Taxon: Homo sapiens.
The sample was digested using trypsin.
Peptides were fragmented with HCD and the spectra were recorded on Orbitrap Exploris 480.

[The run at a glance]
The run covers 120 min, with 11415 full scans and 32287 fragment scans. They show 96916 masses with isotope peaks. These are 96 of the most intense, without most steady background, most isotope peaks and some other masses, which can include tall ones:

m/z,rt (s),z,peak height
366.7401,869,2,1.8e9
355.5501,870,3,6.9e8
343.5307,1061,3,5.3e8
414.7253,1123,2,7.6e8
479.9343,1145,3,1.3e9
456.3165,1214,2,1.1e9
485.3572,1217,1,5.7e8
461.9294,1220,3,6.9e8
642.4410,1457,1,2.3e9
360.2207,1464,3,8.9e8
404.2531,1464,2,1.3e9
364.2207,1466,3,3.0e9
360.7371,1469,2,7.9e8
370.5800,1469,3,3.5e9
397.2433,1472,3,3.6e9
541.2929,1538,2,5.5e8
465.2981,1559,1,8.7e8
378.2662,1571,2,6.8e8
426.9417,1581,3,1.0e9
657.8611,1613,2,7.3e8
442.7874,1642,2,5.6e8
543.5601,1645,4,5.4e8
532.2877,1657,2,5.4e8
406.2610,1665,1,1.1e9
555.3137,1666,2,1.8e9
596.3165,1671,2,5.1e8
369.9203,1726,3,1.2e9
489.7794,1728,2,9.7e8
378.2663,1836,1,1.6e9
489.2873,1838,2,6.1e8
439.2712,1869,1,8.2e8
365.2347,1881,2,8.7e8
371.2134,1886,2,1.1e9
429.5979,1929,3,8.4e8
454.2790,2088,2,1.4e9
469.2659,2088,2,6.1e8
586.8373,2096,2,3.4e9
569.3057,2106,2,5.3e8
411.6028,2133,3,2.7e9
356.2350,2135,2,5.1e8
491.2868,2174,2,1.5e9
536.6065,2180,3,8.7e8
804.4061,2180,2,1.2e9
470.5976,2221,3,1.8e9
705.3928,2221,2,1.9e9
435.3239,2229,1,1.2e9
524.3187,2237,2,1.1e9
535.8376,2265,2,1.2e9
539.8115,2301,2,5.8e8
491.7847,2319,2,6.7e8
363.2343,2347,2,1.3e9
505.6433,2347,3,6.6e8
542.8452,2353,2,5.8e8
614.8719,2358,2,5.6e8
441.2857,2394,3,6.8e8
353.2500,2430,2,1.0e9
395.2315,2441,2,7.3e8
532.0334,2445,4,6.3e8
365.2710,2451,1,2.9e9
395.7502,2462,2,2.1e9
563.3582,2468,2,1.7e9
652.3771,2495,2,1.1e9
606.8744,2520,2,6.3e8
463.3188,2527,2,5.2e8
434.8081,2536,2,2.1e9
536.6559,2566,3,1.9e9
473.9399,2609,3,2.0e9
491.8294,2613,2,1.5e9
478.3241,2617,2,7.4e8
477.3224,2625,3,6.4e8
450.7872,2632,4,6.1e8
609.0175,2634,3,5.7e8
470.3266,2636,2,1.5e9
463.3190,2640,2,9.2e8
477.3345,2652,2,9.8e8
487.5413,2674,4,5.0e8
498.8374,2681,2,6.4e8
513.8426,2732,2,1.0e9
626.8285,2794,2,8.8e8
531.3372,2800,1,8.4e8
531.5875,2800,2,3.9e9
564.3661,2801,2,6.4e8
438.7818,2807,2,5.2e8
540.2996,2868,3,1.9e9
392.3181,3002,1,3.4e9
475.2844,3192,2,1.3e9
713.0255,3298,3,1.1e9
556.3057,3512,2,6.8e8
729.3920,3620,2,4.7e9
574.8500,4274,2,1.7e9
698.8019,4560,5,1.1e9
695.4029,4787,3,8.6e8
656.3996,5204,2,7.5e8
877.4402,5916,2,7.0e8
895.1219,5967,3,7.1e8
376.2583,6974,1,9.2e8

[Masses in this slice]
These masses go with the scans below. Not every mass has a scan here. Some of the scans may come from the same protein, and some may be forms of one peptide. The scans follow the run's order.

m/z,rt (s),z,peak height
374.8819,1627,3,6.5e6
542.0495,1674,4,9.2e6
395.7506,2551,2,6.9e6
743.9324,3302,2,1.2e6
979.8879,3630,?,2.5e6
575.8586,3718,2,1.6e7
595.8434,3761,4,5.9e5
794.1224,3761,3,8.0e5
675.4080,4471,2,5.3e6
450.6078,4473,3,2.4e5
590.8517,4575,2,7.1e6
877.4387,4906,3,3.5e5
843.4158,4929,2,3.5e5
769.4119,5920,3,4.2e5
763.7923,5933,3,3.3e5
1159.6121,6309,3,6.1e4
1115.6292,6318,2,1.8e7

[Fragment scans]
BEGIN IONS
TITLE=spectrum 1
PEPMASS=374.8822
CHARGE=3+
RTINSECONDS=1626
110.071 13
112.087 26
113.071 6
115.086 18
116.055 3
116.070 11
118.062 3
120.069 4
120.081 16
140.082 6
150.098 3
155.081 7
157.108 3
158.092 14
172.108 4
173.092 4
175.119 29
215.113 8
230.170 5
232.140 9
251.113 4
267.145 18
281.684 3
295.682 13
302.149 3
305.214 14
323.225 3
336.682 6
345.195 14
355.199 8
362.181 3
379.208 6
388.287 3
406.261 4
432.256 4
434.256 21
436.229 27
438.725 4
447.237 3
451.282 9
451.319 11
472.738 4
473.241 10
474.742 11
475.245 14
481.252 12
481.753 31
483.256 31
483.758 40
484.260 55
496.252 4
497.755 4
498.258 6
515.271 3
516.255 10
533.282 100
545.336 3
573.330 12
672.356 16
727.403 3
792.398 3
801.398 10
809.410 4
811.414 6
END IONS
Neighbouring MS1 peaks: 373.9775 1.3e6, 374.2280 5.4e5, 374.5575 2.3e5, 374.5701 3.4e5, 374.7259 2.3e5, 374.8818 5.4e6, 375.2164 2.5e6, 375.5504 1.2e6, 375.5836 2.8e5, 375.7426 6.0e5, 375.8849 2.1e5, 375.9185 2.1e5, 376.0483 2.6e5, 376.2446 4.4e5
Candidate sequences:
- (+304.21)-ERPGFGR: 0.99
Identified fragments: [(175.119, "y1 +R"), (232.140, "y2 +G"), (379.208, "y3 +F"), (436.229, "y4 +G"), (533.282, "y5 +P"), (267.145, "y5²⁺"), (345.195, "y6²⁺ +R"), (434.256, "b1 +(+304.21)-E"), (295.682, "b2²⁺ +R"), (157.108, "y1-H2O"), (158.092, "y1-NH3"), (215.113, "y2-NH3"), (362.181, "y3-NH3"), (516.255, "y5-NH3"), (672.356, "y6-NH3"), (336.682, "y6-NH3²⁺"), (573.330, "b2-NH3"), (727.403, "b4-NH3"), (406.261, "a1"), (155.081, "int. PG"), (302.149, "int. PGF"), (112.087, "immonium R-NH3"), (120.081, "immonium F"), (305.214, "whole tag")]

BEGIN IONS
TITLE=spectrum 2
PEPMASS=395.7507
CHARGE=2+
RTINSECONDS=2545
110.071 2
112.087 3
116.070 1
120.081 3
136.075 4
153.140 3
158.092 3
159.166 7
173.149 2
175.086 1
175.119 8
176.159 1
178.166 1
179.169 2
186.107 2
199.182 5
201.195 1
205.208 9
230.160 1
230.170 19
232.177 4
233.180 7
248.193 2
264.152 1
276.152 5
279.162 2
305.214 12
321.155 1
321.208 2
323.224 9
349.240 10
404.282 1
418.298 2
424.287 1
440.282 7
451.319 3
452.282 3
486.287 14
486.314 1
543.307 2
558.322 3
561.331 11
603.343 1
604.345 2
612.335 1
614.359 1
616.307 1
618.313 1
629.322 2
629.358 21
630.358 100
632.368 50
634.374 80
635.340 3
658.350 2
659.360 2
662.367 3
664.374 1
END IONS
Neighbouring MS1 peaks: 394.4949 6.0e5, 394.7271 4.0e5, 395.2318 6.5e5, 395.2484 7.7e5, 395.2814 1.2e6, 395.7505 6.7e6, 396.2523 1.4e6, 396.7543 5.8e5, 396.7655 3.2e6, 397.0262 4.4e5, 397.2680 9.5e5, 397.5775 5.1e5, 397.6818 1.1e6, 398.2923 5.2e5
Candidate sequences: unassigned

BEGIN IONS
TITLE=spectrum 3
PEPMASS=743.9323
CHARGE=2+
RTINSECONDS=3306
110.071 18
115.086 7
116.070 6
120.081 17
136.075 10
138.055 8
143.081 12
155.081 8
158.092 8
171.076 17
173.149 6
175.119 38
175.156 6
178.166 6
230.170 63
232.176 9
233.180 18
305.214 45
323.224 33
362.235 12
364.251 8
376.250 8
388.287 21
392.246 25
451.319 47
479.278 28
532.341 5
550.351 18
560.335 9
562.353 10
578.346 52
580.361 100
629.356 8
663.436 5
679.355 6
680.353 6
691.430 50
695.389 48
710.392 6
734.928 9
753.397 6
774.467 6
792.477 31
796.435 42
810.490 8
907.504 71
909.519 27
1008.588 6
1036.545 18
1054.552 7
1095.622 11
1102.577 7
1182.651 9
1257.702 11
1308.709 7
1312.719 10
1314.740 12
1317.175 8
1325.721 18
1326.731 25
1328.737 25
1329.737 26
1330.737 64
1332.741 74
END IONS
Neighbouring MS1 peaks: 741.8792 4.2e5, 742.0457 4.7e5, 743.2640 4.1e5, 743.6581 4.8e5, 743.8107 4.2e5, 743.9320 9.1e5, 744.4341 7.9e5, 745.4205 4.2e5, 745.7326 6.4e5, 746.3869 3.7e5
Candidate sequences:
- (+304.21)-SSVLTN(+0.98)EK(+304.21): 0.99
Identified fragments: [(451.319, "y1 +K(+304.21)"), (580.361, "y2 +E"), (695.389, "y3 +N(+0.98)"), (796.435, "y4 +T"), (909.519, "y5 +L"), (1008.588, "y6 +V"), (1095.622, "y7 +S"), (392.246, "b1 +(+304.21)-S"), (479.278, "b2 +S"), (578.346, "b3 +V"), (691.430, "b4 +L"), (792.477, "b5 +T"), (907.504, "b6 +N(+0.98)"), (1036.545, "b7 +E"), (562.353, "y2-H2O"), (560.335, "b3-H2O"), (774.467, "b5-H2O"), (364.251, "a1"), (550.351, "a3"), (663.436, "a4"), (734.928, "p-H2O²⁺"), (305.214, "whole tag")]

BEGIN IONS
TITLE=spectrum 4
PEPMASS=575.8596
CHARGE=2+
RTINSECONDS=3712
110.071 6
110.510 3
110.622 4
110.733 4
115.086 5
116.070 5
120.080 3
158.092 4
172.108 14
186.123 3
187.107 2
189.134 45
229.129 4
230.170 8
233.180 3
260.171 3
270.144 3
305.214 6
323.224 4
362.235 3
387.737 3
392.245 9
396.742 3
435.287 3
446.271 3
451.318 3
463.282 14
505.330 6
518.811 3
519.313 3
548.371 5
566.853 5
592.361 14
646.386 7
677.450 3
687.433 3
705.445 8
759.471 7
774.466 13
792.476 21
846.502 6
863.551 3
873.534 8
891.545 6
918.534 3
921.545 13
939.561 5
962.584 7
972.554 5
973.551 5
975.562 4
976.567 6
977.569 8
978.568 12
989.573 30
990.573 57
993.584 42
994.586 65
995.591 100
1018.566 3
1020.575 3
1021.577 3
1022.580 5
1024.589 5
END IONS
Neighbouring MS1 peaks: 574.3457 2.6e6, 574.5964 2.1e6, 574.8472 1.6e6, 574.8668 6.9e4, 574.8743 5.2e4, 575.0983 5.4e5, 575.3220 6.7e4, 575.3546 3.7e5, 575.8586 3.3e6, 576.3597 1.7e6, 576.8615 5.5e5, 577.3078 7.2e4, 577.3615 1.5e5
Candidate sequences:
- (+304.21)-SLSLLASR: 0.85
Identified fragments: [(446.271, "y4"), (646.386, "y6 +SL"), (759.471, "y7 +L"), (392.245, "b1 +(+304.21)-S"), (505.330, "b2 +L"), (592.361, "b3 +S"), (705.445, "b4 +L"), (158.092, "y1-NH3"), (687.433, "b4-H2O"), (677.450, "a4"), (566.853, "p-H2O²⁺"), (305.214, "whole tag")]

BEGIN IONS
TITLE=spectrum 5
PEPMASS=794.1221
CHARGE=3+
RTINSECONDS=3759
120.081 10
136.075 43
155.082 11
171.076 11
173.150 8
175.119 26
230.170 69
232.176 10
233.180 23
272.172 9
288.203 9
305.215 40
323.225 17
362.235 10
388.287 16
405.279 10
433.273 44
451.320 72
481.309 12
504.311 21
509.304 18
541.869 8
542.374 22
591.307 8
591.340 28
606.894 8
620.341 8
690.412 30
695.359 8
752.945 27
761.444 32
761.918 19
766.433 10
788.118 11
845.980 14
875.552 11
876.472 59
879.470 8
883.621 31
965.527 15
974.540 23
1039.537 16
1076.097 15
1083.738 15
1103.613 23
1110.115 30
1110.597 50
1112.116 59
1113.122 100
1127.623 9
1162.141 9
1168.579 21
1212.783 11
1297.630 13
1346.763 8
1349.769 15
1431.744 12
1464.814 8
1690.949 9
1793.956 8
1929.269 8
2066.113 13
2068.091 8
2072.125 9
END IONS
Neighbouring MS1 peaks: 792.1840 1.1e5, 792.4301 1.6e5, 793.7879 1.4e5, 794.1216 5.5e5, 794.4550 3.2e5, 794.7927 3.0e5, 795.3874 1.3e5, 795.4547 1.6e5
Candidate sequences:
- (+304.21)-QASVADYEETVK(+304.21)K(+304.21): 0.99
Identified fragments: [(451.320, "y1 +K(+304.21)"), (883.621, "y2 +K(+304.21)"), (1083.738, "y4 +TV"), (542.374, "y4²⁺"), (1212.783, "y5 +E"), (606.894, "y5²⁺"), (752.945, "y7²⁺ +YE"), (1690.949, "y9 +AD"), (845.980, "y9²⁺"), (974.540, "y12²⁺ +ASV"), (433.273, "b1 +(+304.21)-Q"), (504.311, "b2 +A"), (591.340, "b3 +S"), (690.412, "b4 +V"), (761.444, "b5 +A"), (876.472, "b6 +D"), (1039.537, "b7 +Y"), (1168.579, "b8 +E"), (1297.630, "b9 +E"), (965.527, "b12²⁺ +TVK(+304.21)"), (405.279, "a1"), (788.118, "p-H2O³⁺"), (136.075, "immonium Y"), (305.215, "whole tag")]

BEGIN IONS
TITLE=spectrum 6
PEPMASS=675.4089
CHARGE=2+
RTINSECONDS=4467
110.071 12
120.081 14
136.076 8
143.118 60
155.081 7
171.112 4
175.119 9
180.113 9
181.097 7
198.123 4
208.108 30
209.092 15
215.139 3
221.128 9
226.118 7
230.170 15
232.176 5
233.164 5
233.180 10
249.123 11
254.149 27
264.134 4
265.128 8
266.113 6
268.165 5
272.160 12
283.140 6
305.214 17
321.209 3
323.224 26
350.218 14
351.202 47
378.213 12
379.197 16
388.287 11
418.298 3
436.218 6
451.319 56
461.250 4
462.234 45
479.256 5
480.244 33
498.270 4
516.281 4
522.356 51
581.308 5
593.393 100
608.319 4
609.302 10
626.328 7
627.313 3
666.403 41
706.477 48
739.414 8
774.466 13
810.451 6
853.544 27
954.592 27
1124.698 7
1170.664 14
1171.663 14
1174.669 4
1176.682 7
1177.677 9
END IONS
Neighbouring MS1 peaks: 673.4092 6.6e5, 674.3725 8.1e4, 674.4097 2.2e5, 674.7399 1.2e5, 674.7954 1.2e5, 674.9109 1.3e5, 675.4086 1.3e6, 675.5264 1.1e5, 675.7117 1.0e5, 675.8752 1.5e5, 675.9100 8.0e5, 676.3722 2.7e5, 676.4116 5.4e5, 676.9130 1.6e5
Candidate sequences:
- QPGITFIAAK(+304.21): 0.99
Identified fragments: [(451.319, "y1 +K(+304.21)"), (522.356, "y2 +A"), (593.393, "y3 +A"), (706.477, "y4 +I"), (853.544, "y5 +F"), (954.592, "y6 +T"), (1124.698, "y8 +GI"), (226.118, "b2 +QP"), (283.140, "b3 +G"), (208.108, "b2-H2O"), (209.092, "b2-NH3"), (265.128, "b3-H2O"), (266.113, "b3-NH3"), (378.213, "b4-H2O"), (379.197, "b4-NH3"), (479.256, "b5-H2O"), (480.244, "b5-NH3"), (626.328, "b6-H2O"), (627.313, "b6-NH3"), (739.414, "b7-H2O"), (810.451, "b8-H2O"), (198.123, "a2"), (666.403, "p-H2O²⁺"), (143.118, "int. GI-CO"), (155.081, "int. PG"), (171.112, "int. GI"), (215.139, "int. IT"), (221.128, "int. TF-CO"), (249.123, "int. TF"), (254.149, "int. GIT-H2O"), (268.165, "int. PGI"), (272.160, "int. GIT"), (516.281, "int. PGITF"), (120.081, "immonium F"), (305.214, "whole tag")]

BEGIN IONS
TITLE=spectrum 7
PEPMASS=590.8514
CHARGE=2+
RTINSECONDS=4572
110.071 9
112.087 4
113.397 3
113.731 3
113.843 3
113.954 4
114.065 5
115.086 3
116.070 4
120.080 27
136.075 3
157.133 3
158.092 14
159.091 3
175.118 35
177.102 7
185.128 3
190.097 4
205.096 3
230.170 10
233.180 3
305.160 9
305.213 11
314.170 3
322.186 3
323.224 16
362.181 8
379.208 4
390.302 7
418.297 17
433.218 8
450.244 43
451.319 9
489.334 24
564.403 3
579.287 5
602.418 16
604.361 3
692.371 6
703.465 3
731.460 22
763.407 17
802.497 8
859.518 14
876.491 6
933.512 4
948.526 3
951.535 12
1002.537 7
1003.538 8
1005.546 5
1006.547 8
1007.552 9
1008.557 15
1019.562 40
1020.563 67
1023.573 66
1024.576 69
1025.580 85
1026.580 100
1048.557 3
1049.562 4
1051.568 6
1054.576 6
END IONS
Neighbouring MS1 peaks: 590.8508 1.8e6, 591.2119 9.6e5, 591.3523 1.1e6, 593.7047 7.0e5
Candidate sequences:
- (+304.21)-LAIEAGFR: 0.99
Identified fragments: [(175.118, "y1 +R"), (322.186, "y2 +F"), (379.208, "y3 +G"), (450.244, "y4 +A"), (579.287, "y5 +E"), (692.371, "y6 +I"), (763.407, "y7 +A"), (418.297, "b1 +(+304.21)-L"), (489.334, "b2 +A"), (602.418, "b3 +I"), (731.460, "b4 +E"), (802.497, "b5 +A"), (859.518, "b6 +G"), (158.092, "y1-NH3"), (305.160, "y2-NH3"), (362.181, "y3-NH3"), (433.218, "y4-NH3"), (390.302, "a1"), (703.465, "a4"), (314.170, "int. AIE"), (112.087, "immonium R-NH3"), (120.080, "immonium F"), (305.213, "whole tag")]

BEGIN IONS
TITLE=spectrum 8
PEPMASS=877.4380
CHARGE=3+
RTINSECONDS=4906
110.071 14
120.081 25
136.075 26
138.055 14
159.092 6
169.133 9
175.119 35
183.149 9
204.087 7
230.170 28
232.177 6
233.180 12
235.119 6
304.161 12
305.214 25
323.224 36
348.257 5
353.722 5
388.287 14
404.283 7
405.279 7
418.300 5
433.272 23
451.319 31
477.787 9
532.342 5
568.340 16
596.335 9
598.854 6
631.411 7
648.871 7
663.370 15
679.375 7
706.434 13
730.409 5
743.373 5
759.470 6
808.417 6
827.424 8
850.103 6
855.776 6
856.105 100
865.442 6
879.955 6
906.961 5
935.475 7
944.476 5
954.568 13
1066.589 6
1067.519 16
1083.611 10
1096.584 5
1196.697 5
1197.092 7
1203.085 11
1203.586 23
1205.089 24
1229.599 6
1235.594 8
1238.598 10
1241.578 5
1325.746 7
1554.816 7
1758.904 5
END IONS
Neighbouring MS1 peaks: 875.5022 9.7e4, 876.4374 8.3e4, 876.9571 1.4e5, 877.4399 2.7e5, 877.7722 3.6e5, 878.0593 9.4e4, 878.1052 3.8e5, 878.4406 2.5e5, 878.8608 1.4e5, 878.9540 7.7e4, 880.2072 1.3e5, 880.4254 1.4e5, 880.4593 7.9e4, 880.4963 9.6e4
Candidate sequences:
- (+304.21)-QYM(+15.99)EGFNDELEAFK(+304.21)ER: 0.99
Identified fragments: [(175.119, "y1 +R"), (304.161, "y2 +E"), (954.568, "y5 +AFK(+304.21)"), (477.787, "y5²⁺"), (1083.611, "y6 +E"), (1196.697, "y7 +L"), (598.854, "y7²⁺"), (1325.746, "y8 +E"), (663.370, "y8²⁺"), (1554.816, "y10 +ND"), (1758.904, "y12 +GF"), (879.955, "y12²⁺"), (944.476, "y13²⁺ +E"), (433.272, "b1 +(+304.21)-Q"), (596.335, "b2 +Y"), (743.373, "b3 +M(+15.99)"), (1066.589, "y6-NH3"), (935.475, "y13-H2O²⁺"), (679.375, "b3-CH4SO"), (808.417, "b4-CH4SO"), (865.442, "b5-CH4SO"), (1241.578, "b8-CH4SO"), (405.279, "a1"), (568.340, "a2"), (856.105, "p-CH4SO³⁺"), (120.081, "immonium F"), (136.075, "immonium Y"), (305.214, "whole tag")]

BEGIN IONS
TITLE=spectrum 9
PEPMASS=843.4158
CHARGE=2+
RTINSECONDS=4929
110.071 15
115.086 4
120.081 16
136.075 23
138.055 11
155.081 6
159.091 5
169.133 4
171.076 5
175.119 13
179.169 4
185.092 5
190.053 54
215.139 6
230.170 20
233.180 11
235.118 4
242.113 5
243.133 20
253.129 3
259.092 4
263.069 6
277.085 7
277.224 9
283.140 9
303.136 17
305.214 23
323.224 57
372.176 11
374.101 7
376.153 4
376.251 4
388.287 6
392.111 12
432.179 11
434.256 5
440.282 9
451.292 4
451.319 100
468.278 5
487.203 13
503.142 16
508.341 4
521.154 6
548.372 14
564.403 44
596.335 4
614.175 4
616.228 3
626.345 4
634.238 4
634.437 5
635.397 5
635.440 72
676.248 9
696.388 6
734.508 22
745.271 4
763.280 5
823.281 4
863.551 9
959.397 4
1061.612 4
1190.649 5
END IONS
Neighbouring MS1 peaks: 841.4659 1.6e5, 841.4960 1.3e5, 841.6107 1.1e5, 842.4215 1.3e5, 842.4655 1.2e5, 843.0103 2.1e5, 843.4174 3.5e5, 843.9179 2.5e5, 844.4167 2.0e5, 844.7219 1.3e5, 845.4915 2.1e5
Candidate sequences:
- (+42.01)-M(+15.99)LEEDM(+15.99)EVAIK(+304.21): 0.99
Identified fragments: [(451.319, "y1 +K(+304.21)"), (564.403, "y2 +I"), (635.440, "y3 +A"), (734.508, "y4 +V"), (863.551, "y5 +E"), (190.053, "b1 +(+42.01)-M(+15.99)"), (303.136, "b2 +L"), (432.179, "b3 +E"), (676.248, "b5 +ED"), (823.281, "b6 +M(+15.99)"), (1061.612, "y7-CH4SO"), (1190.649, "y8-CH4SO"), (215.139, "int. LE-CO"), (243.133, "int. LE"), (259.092, "int. EE"), (263.069, "int. DM(+15.99)"), (277.085, "int. M(+15.99)E"), (372.176, "int. LEE"), (374.101, "int. EDM(+15.99)-H2O"), (376.153, "int. M(+15.99)EV"), (392.111, "int. EDM(+15.99)"), (487.203, "int. LEED"), (521.154, "int. EEDM(+15.99)"), (305.214, "whole tag")]

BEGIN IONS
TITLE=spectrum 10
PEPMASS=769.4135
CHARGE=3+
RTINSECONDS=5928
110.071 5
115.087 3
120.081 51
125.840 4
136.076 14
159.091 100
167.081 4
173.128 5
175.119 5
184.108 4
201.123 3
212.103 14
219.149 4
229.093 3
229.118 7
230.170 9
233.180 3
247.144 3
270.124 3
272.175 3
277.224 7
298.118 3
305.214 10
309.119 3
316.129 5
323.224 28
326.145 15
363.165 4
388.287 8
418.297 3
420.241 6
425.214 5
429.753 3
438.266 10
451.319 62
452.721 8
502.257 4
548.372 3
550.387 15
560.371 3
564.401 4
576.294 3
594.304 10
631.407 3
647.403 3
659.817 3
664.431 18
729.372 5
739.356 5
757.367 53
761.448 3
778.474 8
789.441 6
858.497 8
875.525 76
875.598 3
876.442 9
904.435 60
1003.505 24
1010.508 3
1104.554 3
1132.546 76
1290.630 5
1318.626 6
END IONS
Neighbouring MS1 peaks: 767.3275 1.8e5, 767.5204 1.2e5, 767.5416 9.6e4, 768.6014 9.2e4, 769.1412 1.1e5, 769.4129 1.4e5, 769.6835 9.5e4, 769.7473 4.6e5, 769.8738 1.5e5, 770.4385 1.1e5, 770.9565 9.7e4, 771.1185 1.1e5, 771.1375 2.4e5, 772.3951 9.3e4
Candidate sequences:
- (+304.21)-N(+0.98)SSYFVEWIPNNVK(+304.21): 0.99
Identified fragments: [(451.319, "y1 +K(+304.21)"), (550.387, "y2 +V"), (664.431, "y3 +N"), (778.474, "y4 +N"), (875.525, "y5 +P"), (438.266, "y5²⁺"), (420.241, "b1 +(+304.21)-N(+0.98)"), (594.304, "b3 +SS"), (757.367, "b4 +Y"), (904.435, "b5 +F"), (1003.505, "b6 +V"), (1132.546, "b7 +E"), (1318.626, "b8 +W"), (647.403, "y3-NH3"), (761.448, "y4-NH3"), (858.497, "y5-NH3"), (429.753, "y5-NH3²⁺"), (576.294, "b3-H2O"), (739.356, "b4-H2O"), (729.372, "a4"), (876.442, "a5"), (1104.554, "a7"), (1290.630, "a8"), (184.108, "int. PN-CO"), (201.123, "int. VE-CO"), (212.103, "int. PN"), (219.149, "int. FV-CO"), (229.093, "int. NN"), (229.118, "int. VE"), (247.144, "int. FV"), (298.118, "int. EW-H2O"), (316.129, "int. EW"), (326.145, "int. PNN"), (425.214, "int. PNNV"), (120.081, "immonium F"), (136.076, "immonium Y"), (159.091, "immonium W"), (305.214, "whole tag")]

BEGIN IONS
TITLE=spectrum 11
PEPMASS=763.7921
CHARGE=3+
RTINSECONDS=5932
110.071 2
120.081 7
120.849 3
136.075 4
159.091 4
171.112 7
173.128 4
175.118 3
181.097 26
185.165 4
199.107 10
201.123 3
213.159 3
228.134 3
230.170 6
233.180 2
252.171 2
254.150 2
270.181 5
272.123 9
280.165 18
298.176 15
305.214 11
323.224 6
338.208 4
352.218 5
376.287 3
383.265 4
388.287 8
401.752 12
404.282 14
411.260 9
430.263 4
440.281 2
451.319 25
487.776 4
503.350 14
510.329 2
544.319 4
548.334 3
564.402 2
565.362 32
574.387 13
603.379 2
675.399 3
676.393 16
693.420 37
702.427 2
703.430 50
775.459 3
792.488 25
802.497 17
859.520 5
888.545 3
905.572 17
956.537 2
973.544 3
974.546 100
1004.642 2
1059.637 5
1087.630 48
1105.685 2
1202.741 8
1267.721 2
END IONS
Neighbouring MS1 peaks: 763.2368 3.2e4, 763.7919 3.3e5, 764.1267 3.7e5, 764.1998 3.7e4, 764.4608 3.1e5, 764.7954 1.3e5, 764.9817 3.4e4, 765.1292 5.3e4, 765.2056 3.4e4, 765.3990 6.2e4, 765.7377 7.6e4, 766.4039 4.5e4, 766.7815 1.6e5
Candidate sequences:
- (+304.21)-VVAEVGDIPTVLVQNK(+304.21): 0.99
Identified fragments: [(451.319, "y1 +K(+304.21)"), (565.362, "y2 +N"), (693.420, "y3 +Q"), (792.488, "y4 +V"), (905.572, "y5 +L"), (1004.642, "y6 +V"), (1105.685, "y7 +T"), (1202.741, "y8 +P"), (404.282, "b1 +(+304.21)-V"), (503.350, "b2 +V"), (574.387, "b3 +A"), (703.430, "b4 +E"), (802.497, "b5 +V"), (859.520, "b6 +G"), (974.546, "b7 +D"), (1087.630, "b8 +I"), (548.334, "y2-NH3"), (676.393, "y3-NH3"), (775.459, "y4-NH3"), (888.545, "y5-NH3"), (956.537, "b7-H2O"), (1267.721, "b10-H2O"), (376.287, "a1"), (1059.637, "a8"), (171.112, "int. VA"), (173.128, "int. TV-CO"), (181.097, "int. PT-H2O"), (185.165, "int. VL-CO"), (199.107, "int. PT"), (201.123, "int. TV"), (213.159, "int. VL"), (228.134, "int. VQ"), (272.123, "int. VGD"), (280.165, "int. PTV-H2O"), (298.176, "int. PTV"), (411.260, "int. IPTV"), (510.329, "int. PTVLV"), (305.214, "whole tag")]

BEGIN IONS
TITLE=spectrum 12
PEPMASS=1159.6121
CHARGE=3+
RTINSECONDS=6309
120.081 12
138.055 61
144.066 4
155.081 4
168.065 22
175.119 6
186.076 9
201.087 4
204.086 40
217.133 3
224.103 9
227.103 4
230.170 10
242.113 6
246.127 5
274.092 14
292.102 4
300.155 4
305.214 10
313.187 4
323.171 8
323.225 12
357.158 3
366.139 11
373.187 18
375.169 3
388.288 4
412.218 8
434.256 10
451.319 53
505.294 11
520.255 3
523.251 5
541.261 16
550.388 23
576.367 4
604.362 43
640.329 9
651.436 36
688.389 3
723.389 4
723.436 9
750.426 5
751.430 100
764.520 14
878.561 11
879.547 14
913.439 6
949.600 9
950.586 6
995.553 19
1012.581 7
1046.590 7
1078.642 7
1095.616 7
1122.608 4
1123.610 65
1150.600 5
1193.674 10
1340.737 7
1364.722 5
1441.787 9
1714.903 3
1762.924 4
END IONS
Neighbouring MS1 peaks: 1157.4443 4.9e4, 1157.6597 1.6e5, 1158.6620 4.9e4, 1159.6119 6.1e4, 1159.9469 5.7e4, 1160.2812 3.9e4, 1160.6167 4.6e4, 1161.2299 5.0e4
Candidate sequences:
- (+304.21)-EAVFPFQPGSVAEVC(+57.02)ITFDQAN(+0.98)LTVK(+304.21): 0.80
- (+304.21)-EAVFPFQPGSVAEVC(+57.02)ITFDQ(+0.98)ANLTVK(+304.21): 0.15
These differ only in where the modification sits.
Identified fragments, assuming the first: [(451.319, "y1 +K(+304.21)"), (550.388, "y2 +V"), (651.436, "y3 +T"), (764.520, "y4 +L"), (879.547, "y5 +N(+0.98)"), (950.586, "y6 +A"), (1078.642, "y7 +Q"), (1193.674, "y8 +D"), (1340.737, "y9 +F"), (1441.787, "y10 +T"), (1714.903, "y12 +C(+57.02)I"), (434.256, "b1 +(+304.21)-E"), (505.294, "b2 +A"), (604.362, "b3 +V"), (751.430, "b4 +F"), (995.553, "b6 +PF"), (1123.610, "b7 +Q"), (1364.722, "b10 +PGS"), (1762.924, "b14"), (576.367, "a3"), (723.436, "a4"), (1095.616, "a7"), (155.081, "int. PG"), (201.087, "int. AE"), (224.103, "int. PGS-H2O"), (242.113, "int. PGS"), (300.155, "int. VAE"), (357.158, "int. C(+57.02)IT-H2O"), (373.187, "int. PFQ"), (375.169, "int. C(+57.02)IT"), (412.218, "int. PGSVA"), (520.255, "int. FPFQ"), (541.261, "int. PGSVAE"), (120.081, "immonium F"), (305.214, "whole tag")]

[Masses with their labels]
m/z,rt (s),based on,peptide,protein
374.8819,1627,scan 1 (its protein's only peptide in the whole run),(+304.21)-ERPGFGR,DDX3Y (rests on one peptide)
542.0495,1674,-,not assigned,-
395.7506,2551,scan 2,not assigned,-
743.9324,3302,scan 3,(+304.21)-SSVLTN(+0.98)EK(+304.21),SORBS1
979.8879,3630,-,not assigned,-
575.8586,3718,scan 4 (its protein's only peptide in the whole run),(+304.21)-SLSLLASR,KIAA0825 (rests on one peptide)
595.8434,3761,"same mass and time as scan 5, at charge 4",(+304.21)-QASVADYEETVK(+304.21)K(+304.21),ALDH7A1
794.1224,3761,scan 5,(+304.21)-QASVADYEETVK(+304.21)K(+304.21),ALDH7A1
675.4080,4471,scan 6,QPGITFIAAK(+304.21),CTSD
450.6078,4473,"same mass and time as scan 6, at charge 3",QPGITFIAAK(+304.21),CTSD
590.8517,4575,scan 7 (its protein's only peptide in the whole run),(+304.21)-LAIEAGFR,AKR1C3 (or a close relative) (rests on one peptide)
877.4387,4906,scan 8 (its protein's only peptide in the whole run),(+304.21)-QYM(+15.99)EGFNDELEAFK(+304.21)ER,CDC37 (rests on one peptide)
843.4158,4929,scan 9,(+42.01)-M(+15.99)LEEDM(+15.99)EVAIK(+304.21),RAB23
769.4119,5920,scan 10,(+304.21)-N(+0.98)SSYFVEWIPNNVK(+304.21),TUBB (or a close relative)
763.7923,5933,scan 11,(+304.21)-VVAEVGDIPTVLVQNK(+304.21),RAB23
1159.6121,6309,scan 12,(+304.21)-EAVFPFQPGSVAEVC(+57.02)ITFDQAN(+0.98)LTVK(+304.21) (site uncertain),LGALS1
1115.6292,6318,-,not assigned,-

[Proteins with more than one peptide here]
- Scans 9 and 11: 2 peptides of Ras-related protein Rab-23 (RAB23, Q9ULC3). These scans cover residues 1-11 and 107-122 of its 237 residues.